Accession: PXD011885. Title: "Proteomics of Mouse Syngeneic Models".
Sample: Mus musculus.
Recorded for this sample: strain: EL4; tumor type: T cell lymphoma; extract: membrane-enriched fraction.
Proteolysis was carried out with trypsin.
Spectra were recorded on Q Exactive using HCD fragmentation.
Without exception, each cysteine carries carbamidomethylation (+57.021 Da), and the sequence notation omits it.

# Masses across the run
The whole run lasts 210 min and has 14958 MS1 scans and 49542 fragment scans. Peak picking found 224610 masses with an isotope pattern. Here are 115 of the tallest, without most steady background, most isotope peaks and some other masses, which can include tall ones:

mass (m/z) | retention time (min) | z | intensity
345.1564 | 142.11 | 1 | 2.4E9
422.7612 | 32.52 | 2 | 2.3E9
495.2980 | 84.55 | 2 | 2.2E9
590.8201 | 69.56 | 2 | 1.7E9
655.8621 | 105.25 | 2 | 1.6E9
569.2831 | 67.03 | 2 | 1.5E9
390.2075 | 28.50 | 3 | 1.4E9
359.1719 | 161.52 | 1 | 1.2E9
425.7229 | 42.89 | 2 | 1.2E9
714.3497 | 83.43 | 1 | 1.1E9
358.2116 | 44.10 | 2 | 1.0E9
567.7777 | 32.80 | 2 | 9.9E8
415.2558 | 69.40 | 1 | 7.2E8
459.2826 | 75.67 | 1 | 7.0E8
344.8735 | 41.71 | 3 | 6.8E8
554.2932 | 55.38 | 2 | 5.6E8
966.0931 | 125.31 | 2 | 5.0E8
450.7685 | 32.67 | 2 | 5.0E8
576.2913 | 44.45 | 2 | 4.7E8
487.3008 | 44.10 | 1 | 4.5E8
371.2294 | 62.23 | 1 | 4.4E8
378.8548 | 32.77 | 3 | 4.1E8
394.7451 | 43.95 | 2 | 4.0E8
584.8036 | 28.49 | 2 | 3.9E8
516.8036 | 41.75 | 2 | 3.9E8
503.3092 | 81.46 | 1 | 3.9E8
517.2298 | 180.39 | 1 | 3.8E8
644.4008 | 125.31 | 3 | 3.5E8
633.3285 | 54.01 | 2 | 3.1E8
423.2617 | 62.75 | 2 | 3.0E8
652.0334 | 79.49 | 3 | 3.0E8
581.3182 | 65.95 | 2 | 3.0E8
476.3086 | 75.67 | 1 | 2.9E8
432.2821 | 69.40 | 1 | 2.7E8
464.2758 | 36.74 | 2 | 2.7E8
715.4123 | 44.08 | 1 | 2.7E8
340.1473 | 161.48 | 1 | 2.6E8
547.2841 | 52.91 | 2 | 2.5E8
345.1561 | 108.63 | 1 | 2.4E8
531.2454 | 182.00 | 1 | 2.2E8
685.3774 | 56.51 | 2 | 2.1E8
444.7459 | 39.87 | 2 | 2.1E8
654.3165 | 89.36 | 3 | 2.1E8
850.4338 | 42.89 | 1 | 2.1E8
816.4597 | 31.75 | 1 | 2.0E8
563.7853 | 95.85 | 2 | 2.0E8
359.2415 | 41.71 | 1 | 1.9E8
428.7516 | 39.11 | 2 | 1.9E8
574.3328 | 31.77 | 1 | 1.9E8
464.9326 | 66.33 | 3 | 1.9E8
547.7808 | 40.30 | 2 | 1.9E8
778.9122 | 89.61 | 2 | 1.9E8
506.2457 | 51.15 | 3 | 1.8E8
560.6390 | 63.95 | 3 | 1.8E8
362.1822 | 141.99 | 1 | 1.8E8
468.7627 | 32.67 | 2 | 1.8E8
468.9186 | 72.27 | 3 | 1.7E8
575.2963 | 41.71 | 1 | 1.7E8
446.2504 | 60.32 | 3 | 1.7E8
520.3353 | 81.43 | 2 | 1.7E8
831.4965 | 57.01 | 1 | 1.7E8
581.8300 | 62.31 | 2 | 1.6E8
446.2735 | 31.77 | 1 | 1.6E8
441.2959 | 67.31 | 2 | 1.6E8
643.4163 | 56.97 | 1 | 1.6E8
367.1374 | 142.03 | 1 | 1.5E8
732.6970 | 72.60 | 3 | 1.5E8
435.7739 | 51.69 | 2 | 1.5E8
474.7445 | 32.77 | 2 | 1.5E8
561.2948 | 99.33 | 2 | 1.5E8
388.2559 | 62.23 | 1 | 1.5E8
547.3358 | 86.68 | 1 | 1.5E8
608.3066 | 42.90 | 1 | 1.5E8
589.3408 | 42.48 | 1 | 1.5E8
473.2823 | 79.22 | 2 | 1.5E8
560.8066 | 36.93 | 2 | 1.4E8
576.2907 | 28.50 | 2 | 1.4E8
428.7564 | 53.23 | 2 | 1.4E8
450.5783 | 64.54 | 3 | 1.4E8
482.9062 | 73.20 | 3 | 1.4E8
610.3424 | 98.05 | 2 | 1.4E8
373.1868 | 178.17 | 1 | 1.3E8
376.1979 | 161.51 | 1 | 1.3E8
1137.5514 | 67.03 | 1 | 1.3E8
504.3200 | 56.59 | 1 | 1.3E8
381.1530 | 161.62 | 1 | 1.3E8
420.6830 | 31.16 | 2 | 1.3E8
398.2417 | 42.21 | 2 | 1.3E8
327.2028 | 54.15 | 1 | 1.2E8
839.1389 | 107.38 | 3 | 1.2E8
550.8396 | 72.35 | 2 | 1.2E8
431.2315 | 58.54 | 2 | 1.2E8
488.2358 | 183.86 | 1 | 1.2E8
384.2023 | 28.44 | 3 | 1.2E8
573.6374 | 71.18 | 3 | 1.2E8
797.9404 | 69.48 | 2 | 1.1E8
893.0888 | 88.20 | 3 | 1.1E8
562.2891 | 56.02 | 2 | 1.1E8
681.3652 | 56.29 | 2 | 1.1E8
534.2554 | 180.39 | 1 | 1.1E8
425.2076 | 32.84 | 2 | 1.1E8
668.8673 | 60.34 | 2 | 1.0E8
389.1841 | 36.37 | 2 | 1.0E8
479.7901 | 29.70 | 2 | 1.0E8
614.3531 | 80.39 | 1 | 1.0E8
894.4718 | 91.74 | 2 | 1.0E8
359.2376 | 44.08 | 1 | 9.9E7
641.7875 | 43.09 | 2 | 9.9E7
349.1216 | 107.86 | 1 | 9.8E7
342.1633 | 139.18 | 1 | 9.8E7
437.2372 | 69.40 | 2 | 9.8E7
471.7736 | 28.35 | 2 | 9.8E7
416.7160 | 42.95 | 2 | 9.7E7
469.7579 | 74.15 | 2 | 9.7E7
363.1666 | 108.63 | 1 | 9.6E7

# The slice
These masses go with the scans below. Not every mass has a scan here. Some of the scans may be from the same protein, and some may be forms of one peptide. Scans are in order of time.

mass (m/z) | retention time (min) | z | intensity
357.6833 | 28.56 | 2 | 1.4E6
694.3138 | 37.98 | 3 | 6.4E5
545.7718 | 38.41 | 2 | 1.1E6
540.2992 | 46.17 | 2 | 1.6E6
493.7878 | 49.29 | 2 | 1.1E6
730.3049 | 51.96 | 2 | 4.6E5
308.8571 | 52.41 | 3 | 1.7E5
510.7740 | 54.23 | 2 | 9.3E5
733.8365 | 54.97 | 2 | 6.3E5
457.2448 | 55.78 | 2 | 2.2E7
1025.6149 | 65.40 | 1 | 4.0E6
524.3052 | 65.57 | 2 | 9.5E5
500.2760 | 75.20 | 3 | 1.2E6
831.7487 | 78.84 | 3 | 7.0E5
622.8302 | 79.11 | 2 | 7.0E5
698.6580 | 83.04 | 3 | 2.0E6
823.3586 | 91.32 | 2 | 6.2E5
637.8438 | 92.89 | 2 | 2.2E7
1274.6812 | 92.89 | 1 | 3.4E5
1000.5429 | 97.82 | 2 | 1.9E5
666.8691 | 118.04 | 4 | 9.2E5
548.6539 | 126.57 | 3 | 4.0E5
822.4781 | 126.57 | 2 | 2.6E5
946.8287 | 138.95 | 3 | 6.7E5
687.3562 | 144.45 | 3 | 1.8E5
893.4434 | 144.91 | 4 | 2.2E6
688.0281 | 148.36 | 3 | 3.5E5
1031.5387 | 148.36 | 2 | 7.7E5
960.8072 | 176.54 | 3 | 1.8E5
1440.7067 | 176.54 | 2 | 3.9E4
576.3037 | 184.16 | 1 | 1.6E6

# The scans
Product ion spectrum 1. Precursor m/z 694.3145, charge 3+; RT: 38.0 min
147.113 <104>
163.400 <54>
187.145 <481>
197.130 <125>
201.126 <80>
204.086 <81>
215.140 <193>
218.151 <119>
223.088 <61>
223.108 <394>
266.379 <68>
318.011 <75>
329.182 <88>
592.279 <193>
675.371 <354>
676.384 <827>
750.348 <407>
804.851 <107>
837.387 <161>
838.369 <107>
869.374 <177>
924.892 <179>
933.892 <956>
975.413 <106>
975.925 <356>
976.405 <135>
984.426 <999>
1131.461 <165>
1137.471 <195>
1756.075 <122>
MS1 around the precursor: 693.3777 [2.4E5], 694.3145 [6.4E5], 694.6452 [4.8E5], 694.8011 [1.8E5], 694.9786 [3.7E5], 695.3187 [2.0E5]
ID: ITEEQREENDSGTGGMEAK
Confidence: confident, 99%
Other contenders: none
Protein: Nesprin-2 (Syne2, Q6ZWQ0)
Assigned peaks:
147.113  y1
187.145  a2
197.130  b2-H2O
201.126  y2-NH3
215.140  b2
218.151  y2
329.182  y3-H2O
592.279  y6
750.348  y8
804.851  y15^2+
837.387  y9
869.374  y16^2+
924.892  y17-H2O^2+
933.892  y17^2+
975.413  y18-H2O^2+
984.426  y18^2+

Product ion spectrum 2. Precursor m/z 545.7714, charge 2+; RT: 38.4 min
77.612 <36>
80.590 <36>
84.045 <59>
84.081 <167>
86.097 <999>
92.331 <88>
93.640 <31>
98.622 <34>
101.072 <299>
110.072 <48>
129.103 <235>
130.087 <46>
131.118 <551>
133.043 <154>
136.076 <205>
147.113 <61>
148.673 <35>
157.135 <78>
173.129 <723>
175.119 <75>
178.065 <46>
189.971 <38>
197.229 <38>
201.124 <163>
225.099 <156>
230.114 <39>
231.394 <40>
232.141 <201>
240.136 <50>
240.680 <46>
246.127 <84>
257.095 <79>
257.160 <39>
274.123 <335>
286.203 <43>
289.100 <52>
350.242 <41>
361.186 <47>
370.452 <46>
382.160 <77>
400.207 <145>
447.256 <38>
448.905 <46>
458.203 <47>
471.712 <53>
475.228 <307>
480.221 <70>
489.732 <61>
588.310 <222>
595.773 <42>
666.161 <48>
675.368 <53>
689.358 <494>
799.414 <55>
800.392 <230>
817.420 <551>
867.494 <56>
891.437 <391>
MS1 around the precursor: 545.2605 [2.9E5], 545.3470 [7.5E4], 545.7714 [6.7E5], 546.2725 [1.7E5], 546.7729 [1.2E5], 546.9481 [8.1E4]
ID: LCQTLNEGR
Confidence: confident, 99%
Other contenders: none
Protein: Nesprin-2 (Syne2, Q6ZWQ0)
Assigned peaks:
84.045  imm. E-H2O
86.097  imm. L/I
101.072  imm. Q
133.043  imm. C(cam)
175.119  y1
230.114  internal QT
232.141  y2
246.127  a2
274.123  b2
289.100  internal CQ
361.186  y3
400.207  y7-H2O^2+
458.203  y4-NH3
475.228  y4
480.221  y8-H2O^2+
588.310  y5
689.358  y6
799.414  y7-H2O
800.392  y7-NH3
817.420  y7

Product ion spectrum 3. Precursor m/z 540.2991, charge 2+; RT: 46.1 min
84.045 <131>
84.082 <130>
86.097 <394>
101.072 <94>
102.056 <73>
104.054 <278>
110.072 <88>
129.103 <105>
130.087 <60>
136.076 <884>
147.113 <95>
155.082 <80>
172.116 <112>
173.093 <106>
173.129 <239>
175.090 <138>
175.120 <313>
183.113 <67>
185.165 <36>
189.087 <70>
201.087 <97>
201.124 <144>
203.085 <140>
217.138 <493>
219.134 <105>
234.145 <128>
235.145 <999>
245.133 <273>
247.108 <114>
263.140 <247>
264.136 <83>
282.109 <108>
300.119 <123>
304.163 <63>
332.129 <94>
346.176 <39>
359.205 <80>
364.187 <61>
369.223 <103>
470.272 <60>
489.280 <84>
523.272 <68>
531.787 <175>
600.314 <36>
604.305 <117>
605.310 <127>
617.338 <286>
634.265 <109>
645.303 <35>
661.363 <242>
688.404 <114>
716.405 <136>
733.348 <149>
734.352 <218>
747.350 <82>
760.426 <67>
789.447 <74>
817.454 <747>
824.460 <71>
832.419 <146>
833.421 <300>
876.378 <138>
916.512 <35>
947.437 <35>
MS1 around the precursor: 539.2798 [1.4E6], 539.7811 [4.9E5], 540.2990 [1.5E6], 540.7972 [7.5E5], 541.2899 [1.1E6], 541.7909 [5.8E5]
ID: YVTVQNTVR
Confidence: confident, 99%
Other contenders: none
Protein: Acyl-coenzyme A thioesterase 9, mitochondrial (Acot9, Q9R0X4) (or a close relative)
Assigned peaks:
84.045  imm. Q-NH3
101.072  imm. Q
136.076  imm. Y
173.129  internal VT-CO
175.120  y1
183.113  internal VT-H2O
201.124  internal VT
235.145  a2
245.133  b2-H2O
263.140  b2
346.176  b3-H2O
364.187  b3
489.280  y4
531.787  p-NH3^2+
600.314  y5-NH3
617.338  y5
716.405  y6
817.454  y7
916.512  y8

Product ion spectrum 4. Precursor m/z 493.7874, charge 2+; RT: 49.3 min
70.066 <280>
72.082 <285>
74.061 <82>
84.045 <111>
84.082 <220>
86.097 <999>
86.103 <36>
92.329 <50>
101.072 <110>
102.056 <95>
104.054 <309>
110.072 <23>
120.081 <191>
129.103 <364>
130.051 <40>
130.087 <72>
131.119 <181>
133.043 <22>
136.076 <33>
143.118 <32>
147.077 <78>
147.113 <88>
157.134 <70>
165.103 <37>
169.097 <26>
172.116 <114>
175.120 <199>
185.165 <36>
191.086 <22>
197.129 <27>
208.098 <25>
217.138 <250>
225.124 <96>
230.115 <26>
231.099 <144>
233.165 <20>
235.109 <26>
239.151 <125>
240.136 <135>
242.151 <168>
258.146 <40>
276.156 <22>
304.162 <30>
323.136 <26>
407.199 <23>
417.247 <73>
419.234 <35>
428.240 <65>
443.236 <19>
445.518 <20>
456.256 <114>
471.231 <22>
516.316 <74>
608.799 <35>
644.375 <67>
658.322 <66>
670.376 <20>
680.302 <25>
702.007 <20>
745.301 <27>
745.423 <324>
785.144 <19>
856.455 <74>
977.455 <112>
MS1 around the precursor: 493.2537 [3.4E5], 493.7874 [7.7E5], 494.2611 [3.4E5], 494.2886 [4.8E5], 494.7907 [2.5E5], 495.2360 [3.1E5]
ID: LQTQVLER
Confidence: confident, 99%
Other contenders: none
Protein: Nesprin-2 (Syne2, Q6ZWQ0)
Assigned peaks:
72.082  imm. V
74.061  imm. T
84.045  imm. E-H2O
86.097  imm. L/I
101.072  imm. Q
102.056  imm. E
175.120  y1
225.124  b2-NH3
242.151  b2
304.162  y2
417.247  y3
428.240  y7-H2O^2+
516.316  y4
644.375  y5
745.423  y6
856.455  y7-NH3

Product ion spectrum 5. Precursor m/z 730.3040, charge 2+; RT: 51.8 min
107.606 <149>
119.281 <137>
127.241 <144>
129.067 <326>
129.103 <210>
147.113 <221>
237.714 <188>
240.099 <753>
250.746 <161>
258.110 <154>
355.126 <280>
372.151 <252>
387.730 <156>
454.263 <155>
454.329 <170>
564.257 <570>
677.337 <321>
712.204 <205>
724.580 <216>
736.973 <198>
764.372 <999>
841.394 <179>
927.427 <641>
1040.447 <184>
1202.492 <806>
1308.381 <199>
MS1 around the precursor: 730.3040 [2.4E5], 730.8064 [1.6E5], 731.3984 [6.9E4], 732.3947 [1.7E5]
ID: EQDCYSLCQTR
Confidence: confident, 99%
Other contenders: none
Protein: Nesprin-2 (Syne2, Q6ZWQ0)
Assigned peaks:
240.099  b2-H2O
258.110  b2
355.126  b3-H2O
564.257  y4
677.337  y5
764.372  y6
927.427  y7
1202.492  y9

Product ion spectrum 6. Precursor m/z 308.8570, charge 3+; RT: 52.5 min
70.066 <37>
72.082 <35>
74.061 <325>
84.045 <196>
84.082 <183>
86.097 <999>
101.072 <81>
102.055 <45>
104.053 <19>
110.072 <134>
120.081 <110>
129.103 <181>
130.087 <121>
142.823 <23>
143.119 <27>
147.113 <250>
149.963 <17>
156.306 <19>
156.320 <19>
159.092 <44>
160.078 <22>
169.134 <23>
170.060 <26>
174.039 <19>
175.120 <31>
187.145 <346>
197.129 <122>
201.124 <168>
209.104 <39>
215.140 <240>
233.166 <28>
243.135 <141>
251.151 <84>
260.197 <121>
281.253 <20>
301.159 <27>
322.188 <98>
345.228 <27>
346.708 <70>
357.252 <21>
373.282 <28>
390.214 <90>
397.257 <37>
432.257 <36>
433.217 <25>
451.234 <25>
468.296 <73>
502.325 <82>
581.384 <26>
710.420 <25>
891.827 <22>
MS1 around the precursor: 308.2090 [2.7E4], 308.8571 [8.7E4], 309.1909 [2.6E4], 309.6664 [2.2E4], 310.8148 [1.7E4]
ID: TLELAHLK
Confidence: confident, 99%
Other contenders: none
Protein: Nesprin-2 (Syne2, Q6ZWQ0)
Assigned peaks:
74.061  y1^2+
84.045  imm. E-H2O
84.082  imm. K-NH3
86.097  imm. L/I
102.055  imm. E
110.072  imm. H
129.103  y1-H2O
130.087  y1-NH3
147.113  y1
187.145  a2
197.129  b2-H2O
209.104  internal AH
215.140  b2
243.135  internal LE
251.151  internal HL
260.197  y2
322.188  internal LAH
346.708  y6-H2O^2+
397.257  y3
451.234  internal ELAH
468.296  y4
581.384  y5
710.420  y6

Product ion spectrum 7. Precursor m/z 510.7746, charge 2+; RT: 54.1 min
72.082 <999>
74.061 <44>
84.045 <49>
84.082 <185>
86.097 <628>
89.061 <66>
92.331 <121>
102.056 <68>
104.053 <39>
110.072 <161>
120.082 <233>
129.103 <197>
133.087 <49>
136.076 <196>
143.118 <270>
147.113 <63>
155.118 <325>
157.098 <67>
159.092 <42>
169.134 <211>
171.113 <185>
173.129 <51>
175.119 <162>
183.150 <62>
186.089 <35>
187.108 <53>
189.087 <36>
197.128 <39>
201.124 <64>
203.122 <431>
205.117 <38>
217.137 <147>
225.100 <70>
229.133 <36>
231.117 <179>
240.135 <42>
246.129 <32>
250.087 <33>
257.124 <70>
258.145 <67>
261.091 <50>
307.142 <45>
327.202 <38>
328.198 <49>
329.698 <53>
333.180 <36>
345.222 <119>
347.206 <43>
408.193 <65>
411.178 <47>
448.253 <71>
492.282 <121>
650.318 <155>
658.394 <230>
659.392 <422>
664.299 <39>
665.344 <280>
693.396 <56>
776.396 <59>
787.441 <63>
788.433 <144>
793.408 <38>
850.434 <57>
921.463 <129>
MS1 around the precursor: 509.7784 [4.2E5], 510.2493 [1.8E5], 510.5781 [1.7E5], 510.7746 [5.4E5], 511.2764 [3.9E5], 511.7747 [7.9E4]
ID: VASLLETCK
Confidence: confident, 99%
Other contenders: none
Protein: Nesprin-2 (Syne2, Q6ZWQ0)
Assigned peaks:
72.082  imm. V
74.061  imm. T
84.045  imm. E-H2O
84.082  imm. K-NH3
86.097  imm. L/I
102.056  imm. E
129.103  y1-H2O
143.118  a2
147.113  y1
171.113  b2
240.135  b3-H2O
258.145  b3
307.142  y2
408.193  y3
650.318  y5
850.434  y7
921.463  y8

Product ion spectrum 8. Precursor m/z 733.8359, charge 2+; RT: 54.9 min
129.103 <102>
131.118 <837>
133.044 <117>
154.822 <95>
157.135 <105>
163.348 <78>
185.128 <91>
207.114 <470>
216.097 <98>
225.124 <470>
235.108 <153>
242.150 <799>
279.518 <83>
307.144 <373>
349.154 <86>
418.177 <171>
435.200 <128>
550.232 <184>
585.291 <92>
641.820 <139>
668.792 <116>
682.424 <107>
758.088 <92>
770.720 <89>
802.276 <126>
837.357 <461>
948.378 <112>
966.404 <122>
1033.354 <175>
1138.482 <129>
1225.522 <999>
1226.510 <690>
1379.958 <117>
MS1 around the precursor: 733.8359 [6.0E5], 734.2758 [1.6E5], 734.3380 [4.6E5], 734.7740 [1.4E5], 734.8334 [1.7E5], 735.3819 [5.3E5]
ID: LQSTAETWDQCK
Confidence: confident, 99%
Other contenders: none
Protein: Nesprin-2 (Syne2, Q6ZWQ0)
Assigned peaks:
129.103  y1-H2O
133.044  imm. C(cam)
216.097  internal QS
225.124  b2-NH3
242.150  b2
307.144  y2
418.177  y3-NH3
435.200  y3
550.232  y4
837.357  y6
948.378  y7-H2O
966.404  y7
1138.482  y9
1225.522  y10

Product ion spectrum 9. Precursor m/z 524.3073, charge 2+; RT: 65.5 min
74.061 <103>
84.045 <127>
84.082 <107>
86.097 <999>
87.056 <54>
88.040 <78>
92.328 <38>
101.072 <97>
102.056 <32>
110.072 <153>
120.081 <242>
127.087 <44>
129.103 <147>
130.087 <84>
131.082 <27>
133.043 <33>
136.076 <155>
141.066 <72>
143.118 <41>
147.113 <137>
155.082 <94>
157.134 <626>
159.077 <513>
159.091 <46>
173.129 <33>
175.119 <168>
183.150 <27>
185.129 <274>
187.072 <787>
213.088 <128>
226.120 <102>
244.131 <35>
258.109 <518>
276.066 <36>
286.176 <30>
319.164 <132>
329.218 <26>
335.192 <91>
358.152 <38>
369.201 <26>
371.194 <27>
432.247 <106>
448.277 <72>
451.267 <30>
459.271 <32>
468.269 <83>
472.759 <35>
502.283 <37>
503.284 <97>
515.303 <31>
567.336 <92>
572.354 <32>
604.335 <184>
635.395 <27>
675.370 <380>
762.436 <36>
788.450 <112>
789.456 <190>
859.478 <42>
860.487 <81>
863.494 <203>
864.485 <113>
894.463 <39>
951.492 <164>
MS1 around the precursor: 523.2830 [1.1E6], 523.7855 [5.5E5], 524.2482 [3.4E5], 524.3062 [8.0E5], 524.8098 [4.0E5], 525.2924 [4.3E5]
ID: ALTSNLLSTK
Confidence: fairly confident, 95%
Other contenders: none
Protein: Nesprin-2 (Syne2, Q6ZWQ0)
Assigned peaks:
74.061  imm. T
84.082  imm. K-NH3
86.097  imm. L/I
87.056  imm. N
129.103  y1-H2O
130.087  y1-NH3
147.113  y1
157.134  a2
185.129  b2
286.176  b3
335.192  y3
432.247  y8^2+
448.277  y4
515.303  p-H2O^2+
762.436  y7
863.494  y8
Probably co-isolated: DAALATALGDK, charge 2, m/z 523.28; its peaks: b2 187.072, b3 258.109, y3 319.164, b4 371.194, y5 503.284, y6 604.335, y7 675.370, y8 788.450

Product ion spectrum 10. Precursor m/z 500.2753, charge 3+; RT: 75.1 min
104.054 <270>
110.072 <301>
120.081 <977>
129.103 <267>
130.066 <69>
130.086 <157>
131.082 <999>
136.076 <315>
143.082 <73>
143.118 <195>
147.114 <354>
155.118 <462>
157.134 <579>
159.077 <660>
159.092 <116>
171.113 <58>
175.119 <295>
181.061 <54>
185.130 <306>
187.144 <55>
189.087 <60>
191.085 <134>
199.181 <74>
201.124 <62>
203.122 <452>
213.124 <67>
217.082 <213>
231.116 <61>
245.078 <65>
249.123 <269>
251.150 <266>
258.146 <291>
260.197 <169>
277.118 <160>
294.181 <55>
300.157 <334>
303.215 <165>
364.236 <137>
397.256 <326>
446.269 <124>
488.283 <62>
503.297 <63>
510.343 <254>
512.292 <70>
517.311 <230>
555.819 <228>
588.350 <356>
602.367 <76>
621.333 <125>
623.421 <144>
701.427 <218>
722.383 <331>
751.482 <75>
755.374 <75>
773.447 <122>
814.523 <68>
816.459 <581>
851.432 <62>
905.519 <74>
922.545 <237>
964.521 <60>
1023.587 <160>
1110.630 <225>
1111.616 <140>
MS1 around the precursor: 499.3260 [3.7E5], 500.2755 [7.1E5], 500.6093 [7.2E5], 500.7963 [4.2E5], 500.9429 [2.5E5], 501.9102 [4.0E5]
ID: SAVMSTGNQLLHLK
Confidence: confident, 99%
Other contenders: none
Protein: Nesprin-2 (Syne2, Q6ZWQ0)
Assigned peaks:
104.054  imm. M
110.072  imm. H
129.103  y1-H2O
130.086  y1-NH3
131.082  a2
147.114  y1
159.077  b2
258.146  b3
260.197  y2
364.236  internal LLH
397.256  y3
503.297  y9-H2O^2+
510.343  y4
512.292  y9^2+
555.819  y10^2+
621.333  y11^2+
623.421  y5
751.482  y6
905.519  y8-NH3
922.545  y8
1023.587  y9
1110.630  y10

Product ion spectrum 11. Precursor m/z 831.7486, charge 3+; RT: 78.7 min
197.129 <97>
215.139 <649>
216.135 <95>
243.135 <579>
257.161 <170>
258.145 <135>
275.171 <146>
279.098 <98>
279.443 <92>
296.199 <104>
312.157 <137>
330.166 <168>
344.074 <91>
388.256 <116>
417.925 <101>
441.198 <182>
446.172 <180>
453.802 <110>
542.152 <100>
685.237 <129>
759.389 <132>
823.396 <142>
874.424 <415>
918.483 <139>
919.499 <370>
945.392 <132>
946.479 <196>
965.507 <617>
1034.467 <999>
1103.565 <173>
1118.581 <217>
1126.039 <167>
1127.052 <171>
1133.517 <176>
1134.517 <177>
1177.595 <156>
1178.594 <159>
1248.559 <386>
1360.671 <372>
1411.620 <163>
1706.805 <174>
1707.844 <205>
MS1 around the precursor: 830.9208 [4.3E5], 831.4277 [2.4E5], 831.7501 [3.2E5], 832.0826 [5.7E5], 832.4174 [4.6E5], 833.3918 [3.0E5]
ID: IESELSKPVVYDVCDNQEIQK
Confidence: confident, 99%
Other contenders: none
Protein: Nesprin-2 (Syne2, Q6ZWQ0)
Assigned peaks:
197.129  internal PV
215.139  a2
216.135  internal SK
243.135  b2
257.161  y2-H2O
258.145  y2-NH3
275.171  y2
279.098  internal YD
296.199  internal PVV
312.157  b3-H2O
330.166  b3
388.256  y3
441.198  b4-H2O
759.389  y6
874.424  y7
1034.467  y8
1126.039  y19^2+
1133.517  y9
1134.517  y9 isotope
1248.559  y10
1411.620  y11
1706.805  y14

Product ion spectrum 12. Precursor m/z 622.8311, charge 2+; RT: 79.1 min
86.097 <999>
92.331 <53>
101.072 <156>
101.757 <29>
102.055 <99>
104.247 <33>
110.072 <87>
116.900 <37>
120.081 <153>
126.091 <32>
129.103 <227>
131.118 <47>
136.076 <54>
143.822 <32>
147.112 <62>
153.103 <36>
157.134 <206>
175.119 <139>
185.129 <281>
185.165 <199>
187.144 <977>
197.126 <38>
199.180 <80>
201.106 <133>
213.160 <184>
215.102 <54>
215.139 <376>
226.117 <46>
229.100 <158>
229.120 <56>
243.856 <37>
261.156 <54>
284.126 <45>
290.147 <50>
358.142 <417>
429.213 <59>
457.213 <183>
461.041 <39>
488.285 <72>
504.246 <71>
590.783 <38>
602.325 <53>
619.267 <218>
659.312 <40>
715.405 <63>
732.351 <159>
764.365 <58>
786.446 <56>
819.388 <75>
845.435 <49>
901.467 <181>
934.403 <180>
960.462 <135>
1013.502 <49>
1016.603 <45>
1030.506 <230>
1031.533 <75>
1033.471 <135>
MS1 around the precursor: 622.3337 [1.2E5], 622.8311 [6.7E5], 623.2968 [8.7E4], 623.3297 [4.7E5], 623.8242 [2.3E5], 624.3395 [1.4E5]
ID: TLEDAINNLNK
Confidence: confident, 99%
Other contenders: none
Protein: Nesprin-2 (Syne2, Q6ZWQ0)
Assigned peaks:
86.097  imm. L/I
102.055  imm. E
129.103  y1-H2O
147.112  y1
157.134  internal AI-CO
185.129  internal AI
187.144  a2
197.126  b2-H2O
215.139  b2
261.156  y2
488.285  y4
602.325  y5
715.405  y6
786.446  y7
901.467  y8
1013.502  y9-NH3
1030.506  y9

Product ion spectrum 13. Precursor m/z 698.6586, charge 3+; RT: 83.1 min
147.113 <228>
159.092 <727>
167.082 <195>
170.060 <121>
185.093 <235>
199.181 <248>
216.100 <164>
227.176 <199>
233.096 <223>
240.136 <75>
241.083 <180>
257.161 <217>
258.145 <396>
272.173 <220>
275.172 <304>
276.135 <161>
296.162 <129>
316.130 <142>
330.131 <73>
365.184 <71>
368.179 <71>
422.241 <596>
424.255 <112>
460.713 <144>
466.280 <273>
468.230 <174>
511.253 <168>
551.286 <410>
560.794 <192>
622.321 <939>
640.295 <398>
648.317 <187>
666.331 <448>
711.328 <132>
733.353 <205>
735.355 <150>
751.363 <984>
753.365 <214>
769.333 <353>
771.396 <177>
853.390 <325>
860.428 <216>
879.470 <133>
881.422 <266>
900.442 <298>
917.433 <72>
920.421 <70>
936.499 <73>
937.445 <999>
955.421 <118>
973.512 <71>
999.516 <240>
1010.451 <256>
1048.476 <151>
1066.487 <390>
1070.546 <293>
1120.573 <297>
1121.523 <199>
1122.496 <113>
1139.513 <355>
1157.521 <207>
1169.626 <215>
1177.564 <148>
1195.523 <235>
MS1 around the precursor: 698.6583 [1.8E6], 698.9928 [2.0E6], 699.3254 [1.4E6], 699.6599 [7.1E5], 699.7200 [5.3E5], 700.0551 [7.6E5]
ID: EMKPPTSQEEWEAEFQK
Confidence: confident, 99%
Other contenders: none
Protein: Heme A synthase COX15 (Cox15, Q8BJ03)
Assigned peaks:
147.113  y1
159.092  imm. W
216.100  internal SQ
233.096  a2
257.161  y2-H2O
258.145  y2-NH3
275.172  y2
276.135  internal FQ
296.162  internal PPT
316.130  internal EW
330.131  internal EAE
422.241  y3
424.255  internal KPPT
460.713  y7-NH3^2+
468.230  b4-H2O
511.253  internal PPTSQ
551.286  y4
622.321  y5
640.295  internal PPTSQE
666.331  b6-H2O
733.353  y6-H2O
751.363  y6
753.365  b7-H2O
853.390  y14^2+
881.422  b8-H2O
917.433  y15^2+
920.421  y7-NH3
937.445  y7
1048.476  y8-H2O
1066.487  y8
1139.513  b10-H2O
1157.521  b10
1195.523  y9

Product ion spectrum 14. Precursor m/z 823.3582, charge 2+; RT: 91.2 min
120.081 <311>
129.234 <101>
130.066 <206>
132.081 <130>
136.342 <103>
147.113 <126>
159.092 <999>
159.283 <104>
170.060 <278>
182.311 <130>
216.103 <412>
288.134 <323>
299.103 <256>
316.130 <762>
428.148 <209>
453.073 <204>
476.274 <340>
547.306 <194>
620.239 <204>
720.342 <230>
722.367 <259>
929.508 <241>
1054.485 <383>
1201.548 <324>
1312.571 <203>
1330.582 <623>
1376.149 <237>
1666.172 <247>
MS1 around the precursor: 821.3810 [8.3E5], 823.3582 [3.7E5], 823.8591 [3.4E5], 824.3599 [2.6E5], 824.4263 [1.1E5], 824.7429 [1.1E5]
ID: WEEFDDNYASLEK
Confidence: confident, 99%
Other contenders: none
Protein: Nesprin-2 (Syne2, Q6ZWQ0)
Assigned peaks:
120.081  imm. F
147.113  y1
159.092  imm. W
288.134  a2
316.130  b2
476.274  y4
547.306  y5
1201.548  y10
1312.571  y11-H2O
1330.582  y11

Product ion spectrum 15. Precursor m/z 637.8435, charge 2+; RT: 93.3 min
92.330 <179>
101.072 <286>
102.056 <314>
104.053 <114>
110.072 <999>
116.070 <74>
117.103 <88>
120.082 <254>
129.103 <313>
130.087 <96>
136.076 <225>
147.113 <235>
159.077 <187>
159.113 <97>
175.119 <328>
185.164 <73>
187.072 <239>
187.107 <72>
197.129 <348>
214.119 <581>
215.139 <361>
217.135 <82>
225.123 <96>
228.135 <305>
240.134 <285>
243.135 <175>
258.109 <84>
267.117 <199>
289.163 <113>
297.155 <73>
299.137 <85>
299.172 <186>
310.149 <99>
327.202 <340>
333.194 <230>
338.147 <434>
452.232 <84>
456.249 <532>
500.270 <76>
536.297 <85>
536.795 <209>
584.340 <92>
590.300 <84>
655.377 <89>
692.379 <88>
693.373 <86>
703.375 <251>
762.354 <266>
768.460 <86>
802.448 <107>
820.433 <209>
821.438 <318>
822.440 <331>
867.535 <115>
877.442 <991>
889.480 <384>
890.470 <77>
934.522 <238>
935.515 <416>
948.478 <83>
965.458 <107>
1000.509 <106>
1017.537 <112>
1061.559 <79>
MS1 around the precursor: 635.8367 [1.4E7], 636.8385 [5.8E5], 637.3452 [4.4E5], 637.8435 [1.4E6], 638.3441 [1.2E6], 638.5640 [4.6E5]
ID: ASVQSVLQEWK
Confidence: confident, 99%
Other contenders: none
Protein: Nesprin-2 (Syne2, Q6ZWQ0)
Assigned peaks:
101.072  imm. Q
102.056  imm. E
129.103  y1-H2O
130.087  y1-NH3
147.113  y1
159.077  b2
240.134  b3-H2O
333.194  y2
500.270  y8-H2O^2+
590.300  y4
703.375  y5
802.448  y6
889.480  y7
1000.509  y8-NH3
1017.537  y8

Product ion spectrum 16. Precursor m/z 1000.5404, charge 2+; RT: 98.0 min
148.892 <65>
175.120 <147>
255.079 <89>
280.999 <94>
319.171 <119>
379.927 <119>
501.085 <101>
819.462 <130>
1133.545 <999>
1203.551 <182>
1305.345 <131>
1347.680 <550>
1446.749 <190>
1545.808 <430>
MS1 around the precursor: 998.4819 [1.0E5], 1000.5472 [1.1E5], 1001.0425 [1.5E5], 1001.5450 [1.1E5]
ID: IAGNVVVTLPTSTAELDGSR
Confidence: fairly confident, 90%
Other contenders: none
Protein: Dyslexia-associated protein KIAA0319-like protein (Kiaa0319l, Q8K135)
Assigned peaks:
175.120  y1
319.171  y3
1133.545  y11
1347.680  y13
1446.749  y14
1545.808  y15

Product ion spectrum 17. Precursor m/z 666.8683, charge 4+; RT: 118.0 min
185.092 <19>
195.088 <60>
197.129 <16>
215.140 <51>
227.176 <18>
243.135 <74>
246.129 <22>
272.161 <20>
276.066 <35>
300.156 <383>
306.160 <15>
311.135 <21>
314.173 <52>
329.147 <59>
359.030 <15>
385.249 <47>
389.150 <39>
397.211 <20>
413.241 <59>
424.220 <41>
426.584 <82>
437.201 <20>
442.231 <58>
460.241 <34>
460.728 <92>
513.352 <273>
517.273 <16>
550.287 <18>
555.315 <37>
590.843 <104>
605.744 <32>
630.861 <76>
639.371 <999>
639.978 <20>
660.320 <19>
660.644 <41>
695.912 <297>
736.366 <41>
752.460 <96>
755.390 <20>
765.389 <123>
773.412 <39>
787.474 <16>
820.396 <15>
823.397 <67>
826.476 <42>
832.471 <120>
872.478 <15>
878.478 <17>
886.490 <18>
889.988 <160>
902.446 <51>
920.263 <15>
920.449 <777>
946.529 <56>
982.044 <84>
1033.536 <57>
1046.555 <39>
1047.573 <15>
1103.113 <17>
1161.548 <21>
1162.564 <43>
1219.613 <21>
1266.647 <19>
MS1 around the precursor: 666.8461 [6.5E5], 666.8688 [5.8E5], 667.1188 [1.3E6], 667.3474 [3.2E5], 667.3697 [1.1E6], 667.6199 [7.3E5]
ID: SGTTLLEALDCILPPTRPTDKPLR
Confidence: confident, 99%
Other contenders: none
Protein: Elongation factor 1-alpha 1 (Eef1a1, P10126)
Assigned peaks:
197.129  internal TL-H2O
215.140  internal TL
227.176  internal LL
243.135  internal LE
276.066  internal DC
300.156  internal ALD
314.173  internal LEA
329.147  b4-H2O
389.150  internal LDC
426.584  y11^3+
442.231  b5-H2O
460.241  b5
513.352  y4
555.315  y14^3+
590.843  y10^2+
630.861  y11-NH3^2+
639.371  y11^2+
695.912  y12^2+
752.460  y13^2+
755.390  b8-H2O
773.412  b8
826.476  y7
832.471  y14^2+
886.490  b9
889.988  y15^2+
946.529  y16^2+
982.044  y17^2+
1046.555  y18^2+
1103.113  y19^2+
1161.548  b11

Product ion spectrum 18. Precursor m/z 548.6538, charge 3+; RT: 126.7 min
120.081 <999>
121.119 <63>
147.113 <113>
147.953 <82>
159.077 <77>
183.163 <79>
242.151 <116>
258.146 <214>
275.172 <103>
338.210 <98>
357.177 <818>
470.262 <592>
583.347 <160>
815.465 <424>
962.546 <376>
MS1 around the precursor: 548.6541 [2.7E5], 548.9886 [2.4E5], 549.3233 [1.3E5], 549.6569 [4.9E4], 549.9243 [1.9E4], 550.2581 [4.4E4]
ID: IDQLIVFGEQLIQK
Confidence: confident, 99%
Other contenders: none
Protein: Nesprin-2 (Syne2, Q6ZWQ0)
Assigned peaks:
120.081  imm. F
147.113  y1
242.151  internal QL
258.146  y2-NH3
275.172  y2
357.177  b3
470.262  b4
583.347  b5
815.465  y7

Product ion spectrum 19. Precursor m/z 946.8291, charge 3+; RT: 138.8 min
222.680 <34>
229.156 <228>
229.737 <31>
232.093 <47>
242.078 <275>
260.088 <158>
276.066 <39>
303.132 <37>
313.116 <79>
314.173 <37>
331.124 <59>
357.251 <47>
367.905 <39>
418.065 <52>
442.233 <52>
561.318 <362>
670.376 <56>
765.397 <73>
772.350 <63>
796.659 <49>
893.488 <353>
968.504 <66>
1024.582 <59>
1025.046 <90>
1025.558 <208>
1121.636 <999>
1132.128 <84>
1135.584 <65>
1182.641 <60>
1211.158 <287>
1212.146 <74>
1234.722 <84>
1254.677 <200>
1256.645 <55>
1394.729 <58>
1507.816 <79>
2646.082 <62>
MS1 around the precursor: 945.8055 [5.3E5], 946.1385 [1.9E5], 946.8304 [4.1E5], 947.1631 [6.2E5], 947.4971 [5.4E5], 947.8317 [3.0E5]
ID: DGSASGTTLLEALDCILPPTRPTDKPL
Confidence: confident, 99%
Other contenders: none
Protein: Elongation factor 1-alpha 1 (Eef1a1, P10126)
Assigned peaks:
229.156  y2
232.093  a3
242.078  b3-H2O
260.088  b3
276.066  internal DC
303.132  a4
313.116  b4-H2O
314.173  internal LEA
331.124  b4
357.251  y3
442.233  internal PTDK
561.318  y10^2+
670.376  y6
772.350  b9-H2O
968.504  y17^2+
1024.582  y9
1025.046  y18^2+
1121.636  y10
1132.128  y20^2+
1182.641  y21^2+
1211.158  y22^2+
1234.722  y11
1254.677  y23^2+
1507.816  y13

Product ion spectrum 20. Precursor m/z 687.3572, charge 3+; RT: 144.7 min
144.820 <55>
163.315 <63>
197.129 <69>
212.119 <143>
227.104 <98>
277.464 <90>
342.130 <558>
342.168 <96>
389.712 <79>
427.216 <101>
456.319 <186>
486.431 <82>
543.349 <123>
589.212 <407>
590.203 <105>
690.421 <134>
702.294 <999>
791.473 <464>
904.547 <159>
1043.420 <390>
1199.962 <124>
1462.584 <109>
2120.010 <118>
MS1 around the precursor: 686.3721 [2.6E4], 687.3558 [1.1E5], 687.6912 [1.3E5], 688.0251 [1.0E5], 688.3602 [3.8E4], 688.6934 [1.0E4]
ID: M[Oxidation]GE[Dehydrated]SWIPEDLLTFSPVLK
Confidence: doubtful, 20%
Other contenders: M[Oxidation]GES[Dehydrated]WIPEDLLTFSPVLK - doubtful, 15%
These differ only in where the modification sits.
Protein: Heme A synthase COX15 (Cox15, Q8BJ03), if the peptide is right
Assigned peaks, taking the likeliest candidate:
197.129  internal PV
227.104  internal PE
342.130  internal PED
456.319  y4
543.349  y5
589.212  b5
690.421  y6
702.294  b6
791.473  y7
904.547  y8
1043.420  b9

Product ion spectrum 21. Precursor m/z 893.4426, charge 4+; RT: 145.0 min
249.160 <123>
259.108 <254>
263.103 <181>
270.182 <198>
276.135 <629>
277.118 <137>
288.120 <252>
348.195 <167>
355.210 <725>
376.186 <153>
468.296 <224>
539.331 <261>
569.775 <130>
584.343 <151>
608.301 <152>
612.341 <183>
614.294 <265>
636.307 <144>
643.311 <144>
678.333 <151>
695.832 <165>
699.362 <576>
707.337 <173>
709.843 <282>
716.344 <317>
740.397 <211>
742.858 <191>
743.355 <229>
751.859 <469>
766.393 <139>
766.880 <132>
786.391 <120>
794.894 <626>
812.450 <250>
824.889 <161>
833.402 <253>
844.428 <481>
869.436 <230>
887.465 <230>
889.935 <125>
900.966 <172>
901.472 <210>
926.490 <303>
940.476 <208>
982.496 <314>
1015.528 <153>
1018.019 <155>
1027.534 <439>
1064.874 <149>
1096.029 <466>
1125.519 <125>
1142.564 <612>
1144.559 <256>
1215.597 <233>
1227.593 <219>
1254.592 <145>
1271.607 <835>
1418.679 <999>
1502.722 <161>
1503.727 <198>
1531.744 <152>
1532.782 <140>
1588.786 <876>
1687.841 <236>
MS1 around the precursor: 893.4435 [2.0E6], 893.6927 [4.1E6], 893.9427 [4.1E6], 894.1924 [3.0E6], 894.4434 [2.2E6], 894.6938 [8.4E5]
ID: LFQ[Deamidated]FIGRAVEDTEAQGFAGLFAAYTDHPPPFR selected as M+1
Confidence: doubtful, 20%
Other contenders: LFQFIGRAVEDTEAQGFAGLFAAYTDHPPPFR selected as M+2 - doubtful, 20%; LFQFIGRAVEDTEAQ[Deamidated]GFAGLFAAYTDHPPPFR selected as M+1 - doubtful, 15%
Either deamidation, or the instrument picked a heavier isotope.
Protein: Vacuolar protein sorting-associated protein 18 homolog (Vps18, Q8R307), if the peptide is right
Assigned peaks, taking the likeliest candidate:
276.135  internal GFA
636.307  y11^2+
709.843  y12^2+
766.393  y13^2+
786.391  y14-NH3^2+
794.894  y14^2+
1254.592  y11-NH3
1271.607  y11
1418.679  y12
1531.744  y13
1588.786  y14

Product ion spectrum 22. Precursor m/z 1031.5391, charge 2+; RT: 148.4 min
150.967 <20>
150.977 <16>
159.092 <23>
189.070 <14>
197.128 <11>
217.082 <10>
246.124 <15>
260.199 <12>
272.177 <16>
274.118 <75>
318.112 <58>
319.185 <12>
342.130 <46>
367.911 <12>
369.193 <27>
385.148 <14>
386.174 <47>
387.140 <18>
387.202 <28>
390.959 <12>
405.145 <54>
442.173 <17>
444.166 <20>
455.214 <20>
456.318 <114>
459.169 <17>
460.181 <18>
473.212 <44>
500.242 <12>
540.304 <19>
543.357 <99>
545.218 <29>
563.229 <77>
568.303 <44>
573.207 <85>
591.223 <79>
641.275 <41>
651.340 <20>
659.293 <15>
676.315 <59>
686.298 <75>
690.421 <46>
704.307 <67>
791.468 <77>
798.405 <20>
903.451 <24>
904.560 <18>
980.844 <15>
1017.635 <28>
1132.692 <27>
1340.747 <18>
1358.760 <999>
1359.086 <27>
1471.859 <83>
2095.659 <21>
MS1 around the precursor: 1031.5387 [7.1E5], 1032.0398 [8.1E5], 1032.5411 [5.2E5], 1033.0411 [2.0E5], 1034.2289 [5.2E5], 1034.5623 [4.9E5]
ID: MGESWIPEDLLTFSPVLK
Confidence: confident, 99%
Other contenders: none
Protein: Heme A synthase COX15 (Cox15, Q8BJ03)
Assigned peaks:
159.092  imm. W
189.070  b2
197.128  internal PV
217.082  internal ES
246.124  internal SW-CO
260.199  y2
274.118  internal SW
318.112  b3
342.130  internal PED
369.193  internal SWI-H2O
387.202  internal SWI
405.145  b4
455.214  internal IPED
456.318  y4
460.181  internal GESW
543.357  y5
563.229  a5
568.303  internal PEDLL
573.207  b5-H2O
591.223  b5
676.315  a6
686.298  b6-H2O
690.421  y6
704.307  b6
791.468  y7
904.560  y8
1017.635  y9
1340.747  y12-H2O
1358.760  y12
1471.859  y13

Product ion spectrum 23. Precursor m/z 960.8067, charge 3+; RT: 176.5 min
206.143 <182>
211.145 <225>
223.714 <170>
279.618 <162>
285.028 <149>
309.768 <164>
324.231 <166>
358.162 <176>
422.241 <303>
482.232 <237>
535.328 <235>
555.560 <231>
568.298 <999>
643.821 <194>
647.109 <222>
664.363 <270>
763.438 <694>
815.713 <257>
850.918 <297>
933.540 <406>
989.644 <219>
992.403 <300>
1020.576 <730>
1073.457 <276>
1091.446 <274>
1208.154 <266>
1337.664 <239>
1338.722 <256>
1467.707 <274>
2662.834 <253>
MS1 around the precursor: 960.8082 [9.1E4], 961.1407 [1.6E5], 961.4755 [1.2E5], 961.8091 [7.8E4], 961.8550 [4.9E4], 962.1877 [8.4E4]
ID: QSSLTMDGGDVPLLEDMASGIVELFQK
Confidence: fairly confident, 90%
Other contenders: none
Protein: Nesprin-2 (Syne2, Q6ZWQ0)
Assigned peaks:
211.145  internal PL
324.231  internal PLL
358.162  internal LED
422.241  y3
535.328  y4
568.298  internal PLLED
664.363  y5
763.438  y6
933.540  y8
992.403  b10
1020.576  y9
1073.457  b11-H2O
1337.664  y12

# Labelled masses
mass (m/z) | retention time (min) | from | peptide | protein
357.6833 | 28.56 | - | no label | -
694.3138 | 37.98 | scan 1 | ITEEQREENDSGTGGMEAK | Syne2
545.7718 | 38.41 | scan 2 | LCQTLNEGR | Syne2
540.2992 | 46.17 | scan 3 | YVTVQNTVR | Acot9 (or a close relative)
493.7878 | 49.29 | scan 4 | LQTQVLER | Syne2
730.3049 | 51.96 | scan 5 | EQDCYSLCQTR | Syne2
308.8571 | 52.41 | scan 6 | TLELAHLK | Syne2
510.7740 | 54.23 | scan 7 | VASLLETCK | Syne2
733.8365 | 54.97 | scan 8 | LQSTAETWDQCK | Syne2
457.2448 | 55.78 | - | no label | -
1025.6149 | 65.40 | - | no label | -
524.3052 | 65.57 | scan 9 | ALTSNLLSTK | Syne2
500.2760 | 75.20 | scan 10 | SAVMSTGNQLLHLK | Syne2
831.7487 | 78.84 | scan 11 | IESELSKPVVYDVCDNQEIQK | Syne2
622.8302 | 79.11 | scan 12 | TLEDAINNLNK | Syne2
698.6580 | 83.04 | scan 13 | EMKPPTSQEEWEAEFQK | Cox15
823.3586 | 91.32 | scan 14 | WEEFDDNYASLEK | Syne2
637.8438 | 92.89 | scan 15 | ASVQSVLQEWK | Syne2
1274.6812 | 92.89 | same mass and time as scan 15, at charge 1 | ASVQSVLQEWK | Syne2
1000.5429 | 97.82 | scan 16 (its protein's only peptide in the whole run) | IAGNVVVTLPTSTAELDGSR | Kiaa0319l (rests on one peptide)
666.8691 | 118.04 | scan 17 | SGTTLLEALDCILPPTRPTDKPLR | Eef1a1
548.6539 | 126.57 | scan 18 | IDQLIVFGEQLIQK | Syne2
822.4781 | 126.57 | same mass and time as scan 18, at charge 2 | IDQLIVFGEQLIQK | Syne2
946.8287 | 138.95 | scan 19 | DGSASGTTLLEALDCILPPTRPTDKPL | Eef1a1
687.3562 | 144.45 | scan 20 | M[Oxidation]GE[Dehydrated]SWIPEDLLTFSPVLK (only a guess) | Cox15, if the peptide is right
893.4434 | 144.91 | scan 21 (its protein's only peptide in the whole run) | LFQ[Deamidated]FIGRAVEDTEAQGFAGLFAAYTDHPPPFR selected as M+1 (only a guess) | Vps18, if the peptide is right (rests on one peptide)
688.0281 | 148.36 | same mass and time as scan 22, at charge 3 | MGESWIPEDLLTFSPVLK | Cox15
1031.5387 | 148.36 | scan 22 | MGESWIPEDLLTFSPVLK | Cox15
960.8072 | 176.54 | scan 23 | QSSLTMDGGDVPLLEDMASGIVELFQK | Syne2
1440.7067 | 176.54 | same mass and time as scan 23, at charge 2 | QSSLTMDGGDVPLLEDMASGIVELFQK | Syne2
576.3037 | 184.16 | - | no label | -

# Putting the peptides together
- Scans 1, 2, 4, 5, 6, 7, 8, 9, 10, 11, 12, 14, 15, 18 and 23: 15 peptides of Nesprin-2 (Syne2, Q6ZWQ0). These scans cover residues 2691-2701, 3011-3018, 3202-3220, 3283-3290, 3396-3405, 4279-4287, 4826-4838, 4881-4889, 4992-5005, 5217-5243, 5256-5266, 5715-5725, 5792-5803, 6028-6048 and 6287-6300 of its 6874 residues.
- Scans 13 and 22: 2 peptides of Heme A synthase COX15 (Cox15, Q8BJ03). These scans cover residues 110-126 and 299-316 of its 413 residues. Scan 20 may belong here too.
- Scans 17 and 19: 2 peptides of Elongation factor 1-alpha 1 (Eef1a1, P10126). These scans cover residues 220-247 of its 462 residues.